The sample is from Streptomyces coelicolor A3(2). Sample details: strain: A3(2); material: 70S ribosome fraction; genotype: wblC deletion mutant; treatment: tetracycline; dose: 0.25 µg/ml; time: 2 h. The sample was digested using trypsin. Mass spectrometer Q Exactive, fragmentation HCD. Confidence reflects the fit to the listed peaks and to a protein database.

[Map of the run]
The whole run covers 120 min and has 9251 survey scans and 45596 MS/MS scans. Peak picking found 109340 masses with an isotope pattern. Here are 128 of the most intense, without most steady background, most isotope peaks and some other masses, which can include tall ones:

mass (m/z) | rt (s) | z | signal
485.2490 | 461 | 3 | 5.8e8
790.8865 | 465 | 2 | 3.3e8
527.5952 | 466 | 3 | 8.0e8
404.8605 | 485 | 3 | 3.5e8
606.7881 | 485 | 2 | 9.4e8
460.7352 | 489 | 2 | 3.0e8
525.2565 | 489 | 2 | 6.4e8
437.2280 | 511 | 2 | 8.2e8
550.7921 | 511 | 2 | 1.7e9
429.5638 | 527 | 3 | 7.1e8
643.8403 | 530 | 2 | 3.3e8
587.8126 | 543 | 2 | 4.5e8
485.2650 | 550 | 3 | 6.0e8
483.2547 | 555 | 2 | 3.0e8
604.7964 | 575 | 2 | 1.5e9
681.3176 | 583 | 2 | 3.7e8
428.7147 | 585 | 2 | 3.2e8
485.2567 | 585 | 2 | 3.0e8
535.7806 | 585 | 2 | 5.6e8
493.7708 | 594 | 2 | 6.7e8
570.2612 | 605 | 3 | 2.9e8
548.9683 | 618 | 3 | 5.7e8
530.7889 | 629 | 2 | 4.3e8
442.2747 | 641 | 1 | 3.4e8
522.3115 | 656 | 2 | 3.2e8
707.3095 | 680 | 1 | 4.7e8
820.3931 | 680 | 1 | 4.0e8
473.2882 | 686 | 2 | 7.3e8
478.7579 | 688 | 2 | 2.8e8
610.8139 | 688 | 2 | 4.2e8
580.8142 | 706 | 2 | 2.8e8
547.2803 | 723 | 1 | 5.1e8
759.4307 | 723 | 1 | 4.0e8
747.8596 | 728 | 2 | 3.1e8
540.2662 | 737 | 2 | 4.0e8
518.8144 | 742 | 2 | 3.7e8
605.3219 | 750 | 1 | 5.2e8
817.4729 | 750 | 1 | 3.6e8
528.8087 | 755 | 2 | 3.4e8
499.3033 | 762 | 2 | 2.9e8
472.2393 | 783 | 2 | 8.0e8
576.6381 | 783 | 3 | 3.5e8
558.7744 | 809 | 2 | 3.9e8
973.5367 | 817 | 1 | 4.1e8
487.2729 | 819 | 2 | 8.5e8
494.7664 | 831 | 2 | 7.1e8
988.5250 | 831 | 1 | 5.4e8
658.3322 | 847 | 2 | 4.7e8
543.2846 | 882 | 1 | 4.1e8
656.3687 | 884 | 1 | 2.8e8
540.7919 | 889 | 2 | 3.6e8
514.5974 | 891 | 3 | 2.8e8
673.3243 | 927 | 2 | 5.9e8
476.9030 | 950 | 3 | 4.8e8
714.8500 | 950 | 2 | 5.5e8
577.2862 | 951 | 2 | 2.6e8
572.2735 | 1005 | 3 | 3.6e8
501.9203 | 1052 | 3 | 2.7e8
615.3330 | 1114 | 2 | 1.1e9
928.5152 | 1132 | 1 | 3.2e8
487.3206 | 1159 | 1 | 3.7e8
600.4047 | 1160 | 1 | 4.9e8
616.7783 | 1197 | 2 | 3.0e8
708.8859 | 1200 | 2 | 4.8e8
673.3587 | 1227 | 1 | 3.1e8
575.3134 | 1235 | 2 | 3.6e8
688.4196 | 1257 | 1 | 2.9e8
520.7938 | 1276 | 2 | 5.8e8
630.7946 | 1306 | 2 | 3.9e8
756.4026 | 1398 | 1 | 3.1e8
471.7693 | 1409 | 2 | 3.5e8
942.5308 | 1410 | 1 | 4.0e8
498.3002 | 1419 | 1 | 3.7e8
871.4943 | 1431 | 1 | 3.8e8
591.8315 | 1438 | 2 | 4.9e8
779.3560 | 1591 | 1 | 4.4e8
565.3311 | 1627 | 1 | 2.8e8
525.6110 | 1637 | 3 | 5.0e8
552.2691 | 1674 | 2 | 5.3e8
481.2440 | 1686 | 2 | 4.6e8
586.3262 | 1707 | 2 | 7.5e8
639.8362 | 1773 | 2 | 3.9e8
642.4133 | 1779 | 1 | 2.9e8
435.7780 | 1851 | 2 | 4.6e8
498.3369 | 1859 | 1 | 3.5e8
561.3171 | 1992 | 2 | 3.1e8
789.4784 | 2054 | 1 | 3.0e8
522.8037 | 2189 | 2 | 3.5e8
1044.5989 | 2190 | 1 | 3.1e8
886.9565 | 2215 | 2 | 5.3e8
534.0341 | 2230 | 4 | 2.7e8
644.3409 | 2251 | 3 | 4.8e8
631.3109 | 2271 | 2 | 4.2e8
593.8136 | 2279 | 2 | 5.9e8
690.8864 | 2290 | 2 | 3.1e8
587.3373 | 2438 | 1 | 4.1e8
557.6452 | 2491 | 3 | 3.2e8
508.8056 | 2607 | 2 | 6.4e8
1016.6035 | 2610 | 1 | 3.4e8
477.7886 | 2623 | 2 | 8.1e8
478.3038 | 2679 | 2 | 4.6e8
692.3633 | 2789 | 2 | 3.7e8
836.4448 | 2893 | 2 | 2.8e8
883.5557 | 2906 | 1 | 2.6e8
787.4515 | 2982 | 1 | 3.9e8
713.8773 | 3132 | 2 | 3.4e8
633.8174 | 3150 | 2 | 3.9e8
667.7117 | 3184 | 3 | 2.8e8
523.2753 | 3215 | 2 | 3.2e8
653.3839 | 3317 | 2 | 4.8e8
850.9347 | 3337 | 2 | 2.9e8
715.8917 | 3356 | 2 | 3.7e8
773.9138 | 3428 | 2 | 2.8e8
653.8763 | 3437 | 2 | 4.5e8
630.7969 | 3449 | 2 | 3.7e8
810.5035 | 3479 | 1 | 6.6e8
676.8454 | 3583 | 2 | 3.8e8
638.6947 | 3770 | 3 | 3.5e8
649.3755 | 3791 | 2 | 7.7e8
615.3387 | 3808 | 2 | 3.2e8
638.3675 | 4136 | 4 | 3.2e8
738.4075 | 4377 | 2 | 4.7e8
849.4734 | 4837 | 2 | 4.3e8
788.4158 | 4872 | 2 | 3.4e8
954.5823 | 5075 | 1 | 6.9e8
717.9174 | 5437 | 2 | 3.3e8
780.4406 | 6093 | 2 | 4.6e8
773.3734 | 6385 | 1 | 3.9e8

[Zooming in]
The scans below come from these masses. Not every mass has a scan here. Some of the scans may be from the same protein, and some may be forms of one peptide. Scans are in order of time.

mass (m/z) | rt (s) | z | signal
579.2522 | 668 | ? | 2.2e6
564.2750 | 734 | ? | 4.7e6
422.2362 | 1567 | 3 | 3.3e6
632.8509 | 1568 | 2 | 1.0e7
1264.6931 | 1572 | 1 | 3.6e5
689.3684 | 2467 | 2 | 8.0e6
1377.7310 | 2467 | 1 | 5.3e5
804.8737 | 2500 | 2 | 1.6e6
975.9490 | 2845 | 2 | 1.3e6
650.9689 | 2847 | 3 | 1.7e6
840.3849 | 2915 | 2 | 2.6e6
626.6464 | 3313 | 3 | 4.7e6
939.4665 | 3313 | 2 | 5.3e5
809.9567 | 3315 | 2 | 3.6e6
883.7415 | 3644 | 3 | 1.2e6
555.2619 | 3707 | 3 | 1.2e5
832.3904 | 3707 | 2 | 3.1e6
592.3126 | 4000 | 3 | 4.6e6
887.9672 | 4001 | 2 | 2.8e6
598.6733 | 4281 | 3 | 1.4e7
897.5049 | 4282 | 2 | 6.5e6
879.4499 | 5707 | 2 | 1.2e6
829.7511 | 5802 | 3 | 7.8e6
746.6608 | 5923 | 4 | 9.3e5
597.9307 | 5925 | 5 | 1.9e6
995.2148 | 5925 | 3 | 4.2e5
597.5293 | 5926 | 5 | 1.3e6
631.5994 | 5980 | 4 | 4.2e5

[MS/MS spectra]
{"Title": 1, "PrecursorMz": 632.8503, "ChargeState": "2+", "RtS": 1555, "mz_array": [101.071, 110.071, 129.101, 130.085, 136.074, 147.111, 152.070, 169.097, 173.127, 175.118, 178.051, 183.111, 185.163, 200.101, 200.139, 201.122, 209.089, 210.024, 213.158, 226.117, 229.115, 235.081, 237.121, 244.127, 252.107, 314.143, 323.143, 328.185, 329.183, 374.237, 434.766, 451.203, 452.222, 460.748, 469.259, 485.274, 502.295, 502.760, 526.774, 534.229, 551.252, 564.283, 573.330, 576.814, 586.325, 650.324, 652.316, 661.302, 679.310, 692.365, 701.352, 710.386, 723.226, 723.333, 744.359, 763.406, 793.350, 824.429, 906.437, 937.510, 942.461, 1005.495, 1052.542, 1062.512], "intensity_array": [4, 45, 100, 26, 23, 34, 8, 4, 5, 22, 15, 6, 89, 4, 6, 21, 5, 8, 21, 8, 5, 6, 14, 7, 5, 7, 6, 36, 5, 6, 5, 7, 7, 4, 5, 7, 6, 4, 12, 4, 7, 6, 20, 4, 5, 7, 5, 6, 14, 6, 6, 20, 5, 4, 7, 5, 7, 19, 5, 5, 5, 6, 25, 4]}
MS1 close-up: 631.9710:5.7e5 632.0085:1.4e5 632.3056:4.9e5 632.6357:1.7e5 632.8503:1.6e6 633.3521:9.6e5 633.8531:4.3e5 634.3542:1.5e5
Peak labels: y1 (147.111), y3 (374.237), y4 (502.295), y5 (573.330), y6 (710.386), y7 (824.429), y8 (937.510), y8++ (469.259), y9 (1052.542), y9++ (526.774), b2 (213.158), b3 (328.185), b6 (692.365), b7 (763.406), b9 (1005.495), y1-H2O (129.101), y1-NH3 (130.085), y4-NH3 (485.274), y8-NH3++ (460.748), a2 (185.163), internal AQ (200.101), internal DL-CO (201.122), internal DL (229.115), internal NH (252.107), internal AQN (314.143), internal NHA (323.143), internal NHAQ (451.203), immonium Q (101.071), immonium H (110.071)
Best candidate: LVDLNHAQNIK - 0.99

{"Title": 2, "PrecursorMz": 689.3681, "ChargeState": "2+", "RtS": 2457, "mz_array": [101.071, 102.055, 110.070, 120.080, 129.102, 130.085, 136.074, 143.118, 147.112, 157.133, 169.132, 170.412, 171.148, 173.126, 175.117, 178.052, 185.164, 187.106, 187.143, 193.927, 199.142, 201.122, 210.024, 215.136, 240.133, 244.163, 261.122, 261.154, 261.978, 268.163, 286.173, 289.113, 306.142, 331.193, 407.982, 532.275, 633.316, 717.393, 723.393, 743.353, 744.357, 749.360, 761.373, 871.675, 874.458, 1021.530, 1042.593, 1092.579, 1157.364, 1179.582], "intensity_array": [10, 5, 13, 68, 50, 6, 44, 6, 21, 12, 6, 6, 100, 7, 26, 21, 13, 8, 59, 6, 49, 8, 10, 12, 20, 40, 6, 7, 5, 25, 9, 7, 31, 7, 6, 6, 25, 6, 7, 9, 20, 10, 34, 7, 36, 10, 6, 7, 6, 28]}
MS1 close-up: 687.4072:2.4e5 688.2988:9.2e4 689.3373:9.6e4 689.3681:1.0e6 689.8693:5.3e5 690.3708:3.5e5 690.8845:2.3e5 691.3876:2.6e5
Peak labels: y1 (147.112), y2 (244.163), y3 (331.193), y5 (532.275), y6 (633.316), y7 (761.373), y8 (874.458), y9 (1021.530), y10 (1092.579), y11 (1179.582), b2 (199.142), b3 (286.173), y1-H2O (129.102), y1-NH3 (130.085), y7-H2O (743.353), y7-NH3 (744.357), b3-H2O (268.163), a2 (171.148), internal VS (187.106), internal SNS (289.113), internal SAF (306.142), immonium Q (101.071), immonium F (120.080)
Best candidate: VVSAFLQTSNSPK - 0.99

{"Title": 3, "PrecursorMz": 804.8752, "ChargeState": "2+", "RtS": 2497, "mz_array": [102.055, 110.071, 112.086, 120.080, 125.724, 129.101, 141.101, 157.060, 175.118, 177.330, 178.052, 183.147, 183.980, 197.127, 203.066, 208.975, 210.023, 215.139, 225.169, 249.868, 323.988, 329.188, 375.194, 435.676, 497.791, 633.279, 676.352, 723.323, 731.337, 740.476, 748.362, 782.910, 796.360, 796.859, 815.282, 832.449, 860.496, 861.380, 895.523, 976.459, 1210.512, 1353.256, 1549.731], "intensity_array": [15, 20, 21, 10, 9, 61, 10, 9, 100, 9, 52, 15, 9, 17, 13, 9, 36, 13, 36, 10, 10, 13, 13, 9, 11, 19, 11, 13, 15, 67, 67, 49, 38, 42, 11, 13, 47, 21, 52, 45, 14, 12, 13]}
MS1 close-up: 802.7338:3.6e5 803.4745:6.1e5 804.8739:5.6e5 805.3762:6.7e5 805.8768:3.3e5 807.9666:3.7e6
Peak labels: y1 (175.118), y3 (375.194), y5 (633.279), y7 (861.380), y10 (1210.512), b6 (748.362), b8 (976.459), b6-NH3 (731.337), precursor-NH3++ (796.360), immonium E (102.055), immonium R-NH3 (112.086), immonium F (120.080), precursor-NH3++ M+1 (796.859)
Best candidate: RLESFDLDEEAER - 0.90

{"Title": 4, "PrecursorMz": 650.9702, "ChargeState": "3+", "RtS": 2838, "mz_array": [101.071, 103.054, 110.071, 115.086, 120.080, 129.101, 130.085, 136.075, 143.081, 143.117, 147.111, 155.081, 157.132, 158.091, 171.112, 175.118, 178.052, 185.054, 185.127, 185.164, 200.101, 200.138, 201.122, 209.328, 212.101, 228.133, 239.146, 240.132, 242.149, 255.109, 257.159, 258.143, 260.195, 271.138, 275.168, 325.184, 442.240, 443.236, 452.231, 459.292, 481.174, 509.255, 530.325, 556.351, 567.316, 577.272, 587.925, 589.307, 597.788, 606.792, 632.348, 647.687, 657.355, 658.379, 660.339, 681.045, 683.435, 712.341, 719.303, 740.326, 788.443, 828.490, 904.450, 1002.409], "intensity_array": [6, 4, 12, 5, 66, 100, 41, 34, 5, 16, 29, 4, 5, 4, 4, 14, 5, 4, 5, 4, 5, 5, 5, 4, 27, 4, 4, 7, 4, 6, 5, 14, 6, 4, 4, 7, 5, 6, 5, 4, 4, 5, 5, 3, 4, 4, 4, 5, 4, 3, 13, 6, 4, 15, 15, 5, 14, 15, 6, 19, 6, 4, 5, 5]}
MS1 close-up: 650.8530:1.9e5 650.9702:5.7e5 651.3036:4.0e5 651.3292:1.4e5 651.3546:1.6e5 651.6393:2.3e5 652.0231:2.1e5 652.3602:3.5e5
Peak labels: y1 (147.111), y2 (275.168), y4 (459.292), y5 (530.325), y7 (658.379), b5 (577.272), b6 (740.326), b8 (1002.409), y1-H2O (129.101), y1-NH3 (130.085), y2-NH3 (258.143), y5-NH3++ (257.159), b2-NH3 (255.109), internal GAA (200.101), internal GAAA (271.138), immonium Q (101.071), immonium F (120.080), immonium Y (136.075)
Best candidate: DRFGTYFDGSM[Oxidation]GAAALQK - 0.90

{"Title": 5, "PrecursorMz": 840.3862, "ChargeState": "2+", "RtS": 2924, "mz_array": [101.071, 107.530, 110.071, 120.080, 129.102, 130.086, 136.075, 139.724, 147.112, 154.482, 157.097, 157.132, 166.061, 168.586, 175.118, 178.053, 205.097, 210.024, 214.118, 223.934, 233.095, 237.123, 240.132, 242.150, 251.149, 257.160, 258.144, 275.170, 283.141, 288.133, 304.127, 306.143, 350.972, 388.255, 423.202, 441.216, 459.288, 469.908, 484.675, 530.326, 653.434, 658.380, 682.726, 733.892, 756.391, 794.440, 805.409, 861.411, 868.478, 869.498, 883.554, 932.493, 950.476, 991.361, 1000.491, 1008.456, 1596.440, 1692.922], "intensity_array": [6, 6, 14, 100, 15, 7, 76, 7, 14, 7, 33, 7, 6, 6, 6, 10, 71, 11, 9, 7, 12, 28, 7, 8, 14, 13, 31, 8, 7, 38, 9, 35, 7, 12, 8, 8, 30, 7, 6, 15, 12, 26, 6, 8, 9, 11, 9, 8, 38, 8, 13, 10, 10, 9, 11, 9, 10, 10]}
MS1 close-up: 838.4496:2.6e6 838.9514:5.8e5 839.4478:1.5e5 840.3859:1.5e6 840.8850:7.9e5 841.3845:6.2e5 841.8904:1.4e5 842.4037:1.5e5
Compared with scan 4, this peptide measures about 271.13 Da lighter. The peaks in common include scan 4's y1, y2, y4, y5 and y7. Shifted by that mass: that scan's b5 to 306.143 (b3 here).
Peak labels: y1 (147.112), y2 (275.170), y3 (388.255), y4 (459.288), y5 (530.326), y7 (658.380), y8 (805.409), b2 (205.097), b3 (306.143), y1-H2O (129.102), y1-NH3 (130.086), y2-H2O (257.160), y2-NH3 (258.144), b3-H2O (288.133), internal AAA (214.118), internal LQ (242.150), immonium Q (101.071), immonium F (120.080), immonium Y (136.075)
Best candidate: FGTYFDGSM[Oxidation]GAAALQK - 0.99

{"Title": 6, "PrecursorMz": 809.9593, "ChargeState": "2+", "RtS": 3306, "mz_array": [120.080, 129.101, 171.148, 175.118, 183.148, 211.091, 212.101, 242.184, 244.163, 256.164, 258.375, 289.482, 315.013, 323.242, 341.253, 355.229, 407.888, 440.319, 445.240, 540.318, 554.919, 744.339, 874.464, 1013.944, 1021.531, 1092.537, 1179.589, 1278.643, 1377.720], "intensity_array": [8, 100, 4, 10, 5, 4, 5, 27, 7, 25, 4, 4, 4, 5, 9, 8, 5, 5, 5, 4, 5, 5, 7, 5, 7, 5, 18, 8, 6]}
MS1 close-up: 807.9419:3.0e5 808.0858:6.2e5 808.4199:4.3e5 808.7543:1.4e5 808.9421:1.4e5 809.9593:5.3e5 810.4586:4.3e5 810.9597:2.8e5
Relative to scan 2, this peptide measures about 241.18 Da heavier. The peaks in common include that scan's y2, y8, y9 and y11. Moved by the same mass: that scan's b2 to 440.319 (b4 here).
Peak labels: y2 (244.163), y4 (445.240), y8 (874.464), y9 (1021.531), y10 (1092.537), y11 (1179.589), y12 (1278.643), y13 (1377.720), b2 (242.184), b3 (341.253), b4 (440.319), y1-H2O (129.101), y7-NH3 (744.339), b3-H2O (323.242), immonium F (120.080)
Best candidate: LKVVSAFLQTSNSPK - 0.99

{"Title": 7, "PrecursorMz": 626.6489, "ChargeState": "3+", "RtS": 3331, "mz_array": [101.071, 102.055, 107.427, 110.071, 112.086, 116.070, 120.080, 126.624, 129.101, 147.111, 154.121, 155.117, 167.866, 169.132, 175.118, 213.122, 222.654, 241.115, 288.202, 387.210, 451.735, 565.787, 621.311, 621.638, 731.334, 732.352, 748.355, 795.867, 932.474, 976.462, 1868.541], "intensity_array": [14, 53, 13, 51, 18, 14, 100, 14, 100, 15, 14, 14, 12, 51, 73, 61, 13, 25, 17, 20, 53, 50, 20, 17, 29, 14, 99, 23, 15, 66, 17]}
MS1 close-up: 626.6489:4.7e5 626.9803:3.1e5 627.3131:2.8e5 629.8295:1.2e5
Relative to scan 3, this peptide measures about 269.19 Da heavier. The peaks in common include that scan's b6, b8 and y1.
Peak labels: y1 (175.118), y2 (288.202), y3++ (222.654), y6++ (387.210), y7++ (451.735), y9++ (565.787), b6 (748.355), b8 (976.462), b13++ (795.867), b6-NH3 (731.334), immonium E (102.055), immonium R-NH3 (112.086), immonium F (120.080)
Best candidate: RLESFDLDEEAERLR - 0.90

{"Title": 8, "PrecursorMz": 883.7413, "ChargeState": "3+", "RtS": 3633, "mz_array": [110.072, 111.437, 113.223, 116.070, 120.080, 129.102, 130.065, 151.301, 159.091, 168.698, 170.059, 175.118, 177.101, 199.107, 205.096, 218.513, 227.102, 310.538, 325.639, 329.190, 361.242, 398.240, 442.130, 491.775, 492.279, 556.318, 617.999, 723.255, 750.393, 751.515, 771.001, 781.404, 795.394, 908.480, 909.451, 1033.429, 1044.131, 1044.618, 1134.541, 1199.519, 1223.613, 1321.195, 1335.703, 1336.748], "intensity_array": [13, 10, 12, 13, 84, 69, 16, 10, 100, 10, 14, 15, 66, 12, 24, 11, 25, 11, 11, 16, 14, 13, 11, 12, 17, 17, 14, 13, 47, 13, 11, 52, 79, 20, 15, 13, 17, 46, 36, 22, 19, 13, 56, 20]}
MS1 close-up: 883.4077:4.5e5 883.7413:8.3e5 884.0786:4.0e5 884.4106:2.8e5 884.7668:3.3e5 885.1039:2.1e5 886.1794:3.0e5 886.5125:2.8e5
Peak labels: y3 (361.242), y7 (781.404), y8 (909.451), y10 (1223.613), b2 (205.096), b11 (1199.519), y1-H2O (129.102), a2 (177.101), immonium F (120.080), immonium W (159.091)
Best candidate: GFEPPAREEGEPEWQQGDTFTLK selected as M+1 - 0.90

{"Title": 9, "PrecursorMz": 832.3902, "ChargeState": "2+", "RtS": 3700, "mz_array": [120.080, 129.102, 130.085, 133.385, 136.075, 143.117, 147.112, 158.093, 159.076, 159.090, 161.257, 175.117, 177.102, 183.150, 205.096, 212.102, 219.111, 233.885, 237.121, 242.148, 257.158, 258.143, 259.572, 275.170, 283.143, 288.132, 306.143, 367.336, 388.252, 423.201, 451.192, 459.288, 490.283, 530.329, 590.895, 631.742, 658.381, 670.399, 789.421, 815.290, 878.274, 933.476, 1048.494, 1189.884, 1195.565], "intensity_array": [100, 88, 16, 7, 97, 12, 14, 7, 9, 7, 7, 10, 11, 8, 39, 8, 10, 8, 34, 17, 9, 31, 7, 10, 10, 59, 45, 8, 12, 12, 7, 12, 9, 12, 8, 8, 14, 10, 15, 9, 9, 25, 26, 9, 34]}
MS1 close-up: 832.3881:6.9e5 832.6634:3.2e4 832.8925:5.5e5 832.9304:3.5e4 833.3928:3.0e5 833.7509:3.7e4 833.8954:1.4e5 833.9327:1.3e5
Against scan 5, this peptide measures about 15.99 Da lighter. The peaks in common include scan 5's b2, b3, y1, y2, y3, y4, y5 and y7. Moved by the same mass: that scan's y8 to 789.421.
Peak labels: y1 (147.112), y2 (275.170), y3 (388.252), y4 (459.288), y5 (530.329), y7 (658.381), y8 (789.421), y10 (933.476), y11 (1048.494), y12 (1195.565), b2 (205.096), b3 (306.143), y1-H2O (129.102), y1-NH3 (130.085), y2-H2O (257.158), y2-NH3 (258.143), b3-H2O (288.132), b4-H2O (451.192), a2 (177.102), internal GT (159.076), internal LQ (242.148), immonium F (120.080), immonium Y (136.075)
Best candidate: FGTYFDGSMGAAALQK - 0.99

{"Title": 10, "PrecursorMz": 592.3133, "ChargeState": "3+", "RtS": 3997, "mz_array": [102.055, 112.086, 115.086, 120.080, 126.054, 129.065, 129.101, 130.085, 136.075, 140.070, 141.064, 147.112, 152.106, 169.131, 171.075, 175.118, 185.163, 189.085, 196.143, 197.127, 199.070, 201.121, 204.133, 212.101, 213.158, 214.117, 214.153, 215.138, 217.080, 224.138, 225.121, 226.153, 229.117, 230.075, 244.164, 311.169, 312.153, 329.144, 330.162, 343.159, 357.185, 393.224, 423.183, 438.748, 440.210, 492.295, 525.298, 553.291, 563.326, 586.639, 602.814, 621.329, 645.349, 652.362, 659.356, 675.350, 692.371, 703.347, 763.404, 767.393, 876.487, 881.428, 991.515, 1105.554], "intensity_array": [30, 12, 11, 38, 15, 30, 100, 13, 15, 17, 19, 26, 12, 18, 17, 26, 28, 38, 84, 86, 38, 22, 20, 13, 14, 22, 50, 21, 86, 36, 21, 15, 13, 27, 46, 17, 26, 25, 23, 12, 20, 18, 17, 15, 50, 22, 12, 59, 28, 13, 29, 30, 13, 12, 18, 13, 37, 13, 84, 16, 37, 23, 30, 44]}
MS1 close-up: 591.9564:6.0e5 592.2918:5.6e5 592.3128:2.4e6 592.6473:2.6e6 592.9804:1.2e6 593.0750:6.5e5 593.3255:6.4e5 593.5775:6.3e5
Peak labels: y1 (147.112), y2 (244.164), y4 (563.326), y5 (692.371), y6 (763.404), y7 (876.487), y7++ (438.748), y8 (991.515), y9 (1105.554), y10++ (602.814), y11++ (659.356), y13++ (767.393), y1-H2O (129.101), y1-NH3 (130.085), y2-H2O (226.153), b2-H2O (224.138), b2-NH3 (225.121), b3-H2O (311.169), b3-NH3 (312.153), b4-H2O (440.210), b6-H2O (652.362), b8-H2O (881.428), a2 (214.153), precursor-NH3+++ (586.639), internal IV-CO (185.163), internal SE-CO (189.085), internal SE-H2O (199.070), internal LS (201.121), internal IV (213.158), internal VN (214.117), internal SE (217.080), internal DL (229.117), internal ND (230.075), internal VND (329.144), internal LSE (330.162), internal NDL (343.159), internal AER (357.185), immonium E (102.055), immonium R-NH3 (112.086), immonium Y (136.075)
Best candidate: QLSEIVNDLAERYPK - 0.99

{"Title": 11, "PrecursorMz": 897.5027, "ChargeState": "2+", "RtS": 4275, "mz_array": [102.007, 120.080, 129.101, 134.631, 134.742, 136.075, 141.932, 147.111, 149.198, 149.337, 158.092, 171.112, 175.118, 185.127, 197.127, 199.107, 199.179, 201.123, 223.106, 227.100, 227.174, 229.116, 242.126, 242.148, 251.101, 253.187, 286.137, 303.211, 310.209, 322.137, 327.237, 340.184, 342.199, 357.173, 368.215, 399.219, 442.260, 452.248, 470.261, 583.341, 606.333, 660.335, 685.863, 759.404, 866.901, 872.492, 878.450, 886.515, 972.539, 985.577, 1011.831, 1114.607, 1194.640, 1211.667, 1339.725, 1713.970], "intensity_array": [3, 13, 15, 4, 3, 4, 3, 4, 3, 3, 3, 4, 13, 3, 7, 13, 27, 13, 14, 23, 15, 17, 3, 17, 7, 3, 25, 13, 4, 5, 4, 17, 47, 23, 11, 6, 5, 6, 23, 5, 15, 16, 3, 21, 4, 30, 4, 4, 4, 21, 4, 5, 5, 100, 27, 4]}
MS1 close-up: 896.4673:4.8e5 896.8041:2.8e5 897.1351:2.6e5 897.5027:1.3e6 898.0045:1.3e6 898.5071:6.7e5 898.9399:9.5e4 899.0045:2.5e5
Peak labels: y1 (175.118), y2 (303.211), y5 (660.335), y6 (759.404), y7 (872.492), y8 (985.577), y9 (1114.607), y10 (1211.667), y10++ (606.333), y12 (1339.725), b2 (227.174), b3 (342.199), b6 (583.341), y1-NH3 (158.092), y10-NH3 (1194.640), a2 (199.179), internal LG (171.112), internal PE-CO (199.107), internal LD-CO (201.123), internal PE (227.100), internal LD (229.116), internal LGA (242.148), internal DLG (286.137), internal PEI (340.184), internal DLGA (357.173), internal LDLG (399.219)
Best candidate: LLDLGAPEIIVNNEKR - 0.99

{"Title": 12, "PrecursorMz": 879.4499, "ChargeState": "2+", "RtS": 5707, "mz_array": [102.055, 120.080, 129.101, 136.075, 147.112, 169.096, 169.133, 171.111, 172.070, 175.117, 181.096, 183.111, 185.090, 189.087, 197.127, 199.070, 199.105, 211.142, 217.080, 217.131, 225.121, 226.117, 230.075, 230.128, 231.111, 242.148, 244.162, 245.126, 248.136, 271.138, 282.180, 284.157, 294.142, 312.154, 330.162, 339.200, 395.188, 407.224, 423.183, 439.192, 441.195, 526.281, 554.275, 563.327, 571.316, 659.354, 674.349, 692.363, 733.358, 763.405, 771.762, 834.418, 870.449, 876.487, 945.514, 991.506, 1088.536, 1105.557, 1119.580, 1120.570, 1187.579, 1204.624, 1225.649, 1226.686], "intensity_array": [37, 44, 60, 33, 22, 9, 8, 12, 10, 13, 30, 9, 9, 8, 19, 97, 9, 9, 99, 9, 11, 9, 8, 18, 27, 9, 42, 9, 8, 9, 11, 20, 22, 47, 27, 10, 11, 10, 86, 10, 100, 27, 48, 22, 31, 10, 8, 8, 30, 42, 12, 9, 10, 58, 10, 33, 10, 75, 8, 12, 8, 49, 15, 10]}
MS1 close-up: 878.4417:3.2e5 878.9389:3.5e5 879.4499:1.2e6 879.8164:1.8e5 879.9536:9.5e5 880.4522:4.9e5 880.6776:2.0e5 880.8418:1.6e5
Against scan 10, the neutral mass is about 17.03 Da lighter. The peaks in common include that scan's y2, y4, y5, y6, y7, y8, y9 and y11++.
Peak labels: y1 (147.112), y2 (244.162), y3 (407.224), y4 (563.327), y5 (692.363), y6 (763.405), y7 (876.487), y8 (991.506), y9 (1105.557), y10 (1204.624), y11++ (659.354), b2 (225.121), b3 (312.154), b4 (441.195), b5 (554.275), y1-H2O (129.101), y5-H2O (674.349), y9-NH3 (1088.536), y10-NH3 (1187.579), b3-H2O (294.142), b4-H2O (423.183), a2 (197.127), a3 (284.157), a5 (526.281), precursor-H2O++ (870.449), internal SE-CO (189.087), internal SE-H2O (199.070), internal SE (217.080), internal ND (230.075), internal LSE (330.162), immonium E (102.055), immonium Y (136.075)
Best candidate: [Gln->pyro-Glu]-QLSEIVNDLAERYPK - 0.99

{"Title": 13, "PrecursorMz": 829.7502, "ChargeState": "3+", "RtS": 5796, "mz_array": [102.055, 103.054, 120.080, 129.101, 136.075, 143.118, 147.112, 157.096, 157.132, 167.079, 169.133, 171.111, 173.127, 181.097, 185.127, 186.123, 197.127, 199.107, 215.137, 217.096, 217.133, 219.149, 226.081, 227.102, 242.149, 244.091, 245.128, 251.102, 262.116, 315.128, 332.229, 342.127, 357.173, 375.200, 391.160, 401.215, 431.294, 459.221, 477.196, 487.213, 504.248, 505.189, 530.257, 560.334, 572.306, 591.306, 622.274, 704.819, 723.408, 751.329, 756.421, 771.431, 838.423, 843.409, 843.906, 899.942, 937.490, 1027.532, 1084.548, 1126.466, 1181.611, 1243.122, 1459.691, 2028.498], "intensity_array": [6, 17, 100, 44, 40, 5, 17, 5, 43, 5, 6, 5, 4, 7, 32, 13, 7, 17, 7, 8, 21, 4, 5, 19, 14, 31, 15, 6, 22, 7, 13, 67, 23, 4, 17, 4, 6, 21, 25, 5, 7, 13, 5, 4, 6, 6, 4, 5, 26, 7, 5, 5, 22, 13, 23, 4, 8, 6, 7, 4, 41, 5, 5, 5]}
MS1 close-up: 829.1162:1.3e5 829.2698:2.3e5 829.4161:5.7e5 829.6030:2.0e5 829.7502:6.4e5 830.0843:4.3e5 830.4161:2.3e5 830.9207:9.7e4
Peak labels: y1 (147.112), y3 (332.229), y4 (431.294), y5 (560.334), y6 (723.408), y7 (838.423), y8 (937.490), y9 (1084.548), y10 (1181.611), y10++ (591.306), y12 (1459.691), y14++ (843.409), y15++ (899.942), b2 (185.127), b9 (1027.532), y1-H2O (129.101), a2 (157.132), internal VG (157.096), internal GK (186.123), internal PE-CO (199.107), internal PF-CO (217.133), internal NE-H2O (226.081), internal PE (227.102), internal NE (244.091), internal PF (245.128), internal FN (262.116), internal PED (342.127), internal NEL (357.173), internal LFN (375.200), internal FNE (391.160), internal PFVD (459.221), internal PEDY (505.189), immonium E (102.055), immonium F (120.080), immonium Y (136.075), y14++ M+1 (843.906)
Best candidate: ALFNELLPEDYPFVDYEVGKK selected as M+1 - 0.98

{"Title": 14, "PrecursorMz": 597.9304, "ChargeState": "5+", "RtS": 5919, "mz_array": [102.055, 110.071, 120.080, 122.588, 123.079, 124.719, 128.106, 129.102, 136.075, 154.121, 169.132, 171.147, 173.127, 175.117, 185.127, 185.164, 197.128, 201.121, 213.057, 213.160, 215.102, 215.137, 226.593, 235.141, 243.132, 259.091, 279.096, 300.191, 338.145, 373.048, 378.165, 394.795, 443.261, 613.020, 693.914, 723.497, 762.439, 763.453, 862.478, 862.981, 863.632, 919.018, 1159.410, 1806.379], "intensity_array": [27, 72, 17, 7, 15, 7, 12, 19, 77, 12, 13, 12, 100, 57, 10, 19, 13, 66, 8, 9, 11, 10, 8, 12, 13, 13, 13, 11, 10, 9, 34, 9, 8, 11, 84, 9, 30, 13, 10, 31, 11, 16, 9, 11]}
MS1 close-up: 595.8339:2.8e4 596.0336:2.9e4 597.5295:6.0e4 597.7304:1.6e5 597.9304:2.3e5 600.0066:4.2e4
Peak labels: y1 (175.117), y12++ (693.914), y13++ (762.439), y15++ (862.478), y16++ (919.018), y16+++ (613.020), b2 (201.121), b3 (300.191), a2 (173.127), internal PV-CO (169.132), internal IA (185.127), internal PV (197.128), internal DV (215.102), internal TL (215.137), internal LE (243.132), internal EE (259.091), internal YD (279.096), internal AEH (338.145), internal VYD (378.165), immonium E (102.055), immonium H (110.071), immonium Y (136.075), y15++ M+1 (862.981)
Best candidate: TVVYDVLEEVIAEHPVLLNRAPTLHR selected as M+2 - 0.90

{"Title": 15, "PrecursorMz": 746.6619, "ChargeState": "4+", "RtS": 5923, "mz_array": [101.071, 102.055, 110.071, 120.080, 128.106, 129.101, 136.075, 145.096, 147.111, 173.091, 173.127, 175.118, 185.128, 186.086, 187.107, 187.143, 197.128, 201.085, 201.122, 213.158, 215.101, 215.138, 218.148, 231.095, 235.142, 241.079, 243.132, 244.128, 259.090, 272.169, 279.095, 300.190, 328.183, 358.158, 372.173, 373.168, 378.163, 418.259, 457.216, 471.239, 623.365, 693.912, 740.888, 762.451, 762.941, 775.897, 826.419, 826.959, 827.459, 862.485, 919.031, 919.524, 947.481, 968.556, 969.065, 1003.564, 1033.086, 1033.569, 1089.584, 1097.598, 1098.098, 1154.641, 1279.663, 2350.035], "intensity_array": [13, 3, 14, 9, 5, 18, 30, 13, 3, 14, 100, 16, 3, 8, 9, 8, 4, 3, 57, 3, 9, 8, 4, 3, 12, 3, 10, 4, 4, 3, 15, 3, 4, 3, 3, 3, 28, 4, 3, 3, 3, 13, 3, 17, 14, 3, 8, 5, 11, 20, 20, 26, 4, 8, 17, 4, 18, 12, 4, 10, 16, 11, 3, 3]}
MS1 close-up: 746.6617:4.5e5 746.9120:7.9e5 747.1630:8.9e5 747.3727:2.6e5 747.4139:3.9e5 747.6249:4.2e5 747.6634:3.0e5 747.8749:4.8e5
Peak labels: y1 (175.118), y5 (623.365), y12++ (693.912), y13++ (762.451), y14++ (826.959), y15++ (862.485), y16++ (919.031), y17++ (968.556), y18++ (1033.086), y19++ (1097.598), b2 (201.122), b3 (300.190), a2 (173.127), internal AE-CO (173.091), internal IA (185.128), internal DV-CO (187.107), internal TL-CO (187.143), internal PV (197.128), internal AE (201.085), internal VL (213.158), internal DV (215.101), internal TL (215.138), internal EE-CO (231.095), internal EE-H2O (241.079), internal LE (243.132), internal EE (259.090), internal YD (279.095), internal DVL (328.183), internal EEV (358.158), internal LEE (372.173), internal VYD (378.163), internal VLEE (471.239), immonium E (102.055), immonium H (110.071), immonium Y (136.075), y17++ M+1 (969.065), y19++ M+1 (1098.098)
Best candidate: TVVYDVLEEVIAEHPVLLNRAPTLHR - 0.90

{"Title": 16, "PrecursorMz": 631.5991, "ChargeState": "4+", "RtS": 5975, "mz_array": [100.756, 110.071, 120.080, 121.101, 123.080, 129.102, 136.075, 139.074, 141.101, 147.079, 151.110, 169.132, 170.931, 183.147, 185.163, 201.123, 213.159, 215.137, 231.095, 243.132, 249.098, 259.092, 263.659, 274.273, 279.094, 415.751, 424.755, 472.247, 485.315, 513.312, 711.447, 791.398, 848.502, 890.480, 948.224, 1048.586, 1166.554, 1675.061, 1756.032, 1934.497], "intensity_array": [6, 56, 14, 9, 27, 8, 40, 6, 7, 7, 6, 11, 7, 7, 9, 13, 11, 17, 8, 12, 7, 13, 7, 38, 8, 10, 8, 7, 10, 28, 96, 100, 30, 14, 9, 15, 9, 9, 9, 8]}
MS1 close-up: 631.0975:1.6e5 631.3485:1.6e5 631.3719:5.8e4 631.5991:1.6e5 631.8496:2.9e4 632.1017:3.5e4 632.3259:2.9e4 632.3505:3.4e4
Peak labels: y6 (711.447), y7 (848.502), y7++ (424.755), y9 (1048.586), b5 (513.312), b7 (791.398), b8 (890.480), a5 (485.315), internal VL-CO (185.163), internal TV (201.123), internal VL (213.159), internal LE-CO (215.137), internal EE-CO (231.095), internal LE (243.132), internal EE (259.092), internal YD (279.094), immonium H (110.071), immonium Y (136.075)
Best candidate: GRTVVYDVLEEVIAEHPVLLNR selected as M+2 - 0.90

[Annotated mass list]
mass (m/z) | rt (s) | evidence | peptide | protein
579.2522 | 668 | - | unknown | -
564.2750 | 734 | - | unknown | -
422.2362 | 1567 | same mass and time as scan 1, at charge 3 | LVDLNHAQNIK | rpoC
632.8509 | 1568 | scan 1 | LVDLNHAQNIK | rpoC
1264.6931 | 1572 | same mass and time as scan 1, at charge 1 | LVDLNHAQNIK | rpoC
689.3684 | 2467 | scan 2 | VVSAFLQTSNSPK | rpoC
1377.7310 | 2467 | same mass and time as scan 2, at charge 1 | VVSAFLQTSNSPK | rpoC
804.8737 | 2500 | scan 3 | RLESFDLDEEAER | rpoC
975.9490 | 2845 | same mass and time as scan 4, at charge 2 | DRFGTYFDGSM[Oxidation]GAAALQK | rpoC
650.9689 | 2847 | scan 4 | DRFGTYFDGSM[Oxidation]GAAALQK | rpoC
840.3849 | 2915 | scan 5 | FGTYFDGSM[Oxidation]GAAALQK | rpoC
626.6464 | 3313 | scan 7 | RLESFDLDEEAERLR | rpoC
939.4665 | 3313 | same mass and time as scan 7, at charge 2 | RLESFDLDEEAERLR | rpoC
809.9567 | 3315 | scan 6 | LKVVSAFLQTSNSPK | rpoC
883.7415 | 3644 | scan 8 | GFEPPAREEGEPEWQQGDTFTLK selected as M+1 | rpoC
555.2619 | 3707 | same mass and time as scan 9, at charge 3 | FGTYFDGSMGAAALQK | rpoC
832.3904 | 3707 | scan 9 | FGTYFDGSMGAAALQK | rpoC
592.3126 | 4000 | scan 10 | QLSEIVNDLAERYPK | rpoC
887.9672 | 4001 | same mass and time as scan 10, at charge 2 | QLSEIVNDLAERYPK | rpoC
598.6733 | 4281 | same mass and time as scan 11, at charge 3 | LLDLGAPEIIVNNEKR | rpoC
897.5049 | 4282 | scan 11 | LLDLGAPEIIVNNEKR | rpoC
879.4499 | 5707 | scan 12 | [Gln->pyro-Glu]-QLSEIVNDLAERYPK | rpoC
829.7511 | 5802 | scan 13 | ALFNELLPEDYPFVDYEVGKK selected as M+1 | rpoC
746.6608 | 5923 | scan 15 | TVVYDVLEEVIAEHPVLLNRAPTLHR | rpoC
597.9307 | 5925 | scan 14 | TVVYDVLEEVIAEHPVLLNRAPTLHR selected as M+2 | rpoC
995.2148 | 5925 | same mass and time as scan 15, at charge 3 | TVVYDVLEEVIAEHPVLLNRAPTLHR | rpoC
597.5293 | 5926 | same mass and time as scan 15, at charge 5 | TVVYDVLEEVIAEHPVLLNRAPTLHR | rpoC
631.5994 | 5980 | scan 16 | GRTVVYDVLEEVIAEHPVLLNR selected as M+2 | rpoC

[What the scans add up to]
- Scans 1, 2, 3, 4, 5, 6, 7, 8, 9, 10, 11, 12, 13, 14, 15 and 16: 13 peptides of DNA-directed RNA polymerase subunit beta' (rpoC, Q8CJT1). These scans cover residues 246-278, 296-310, 357-372, 460-470, 479-506, 638-660 and 666-701 of its 1299 residues.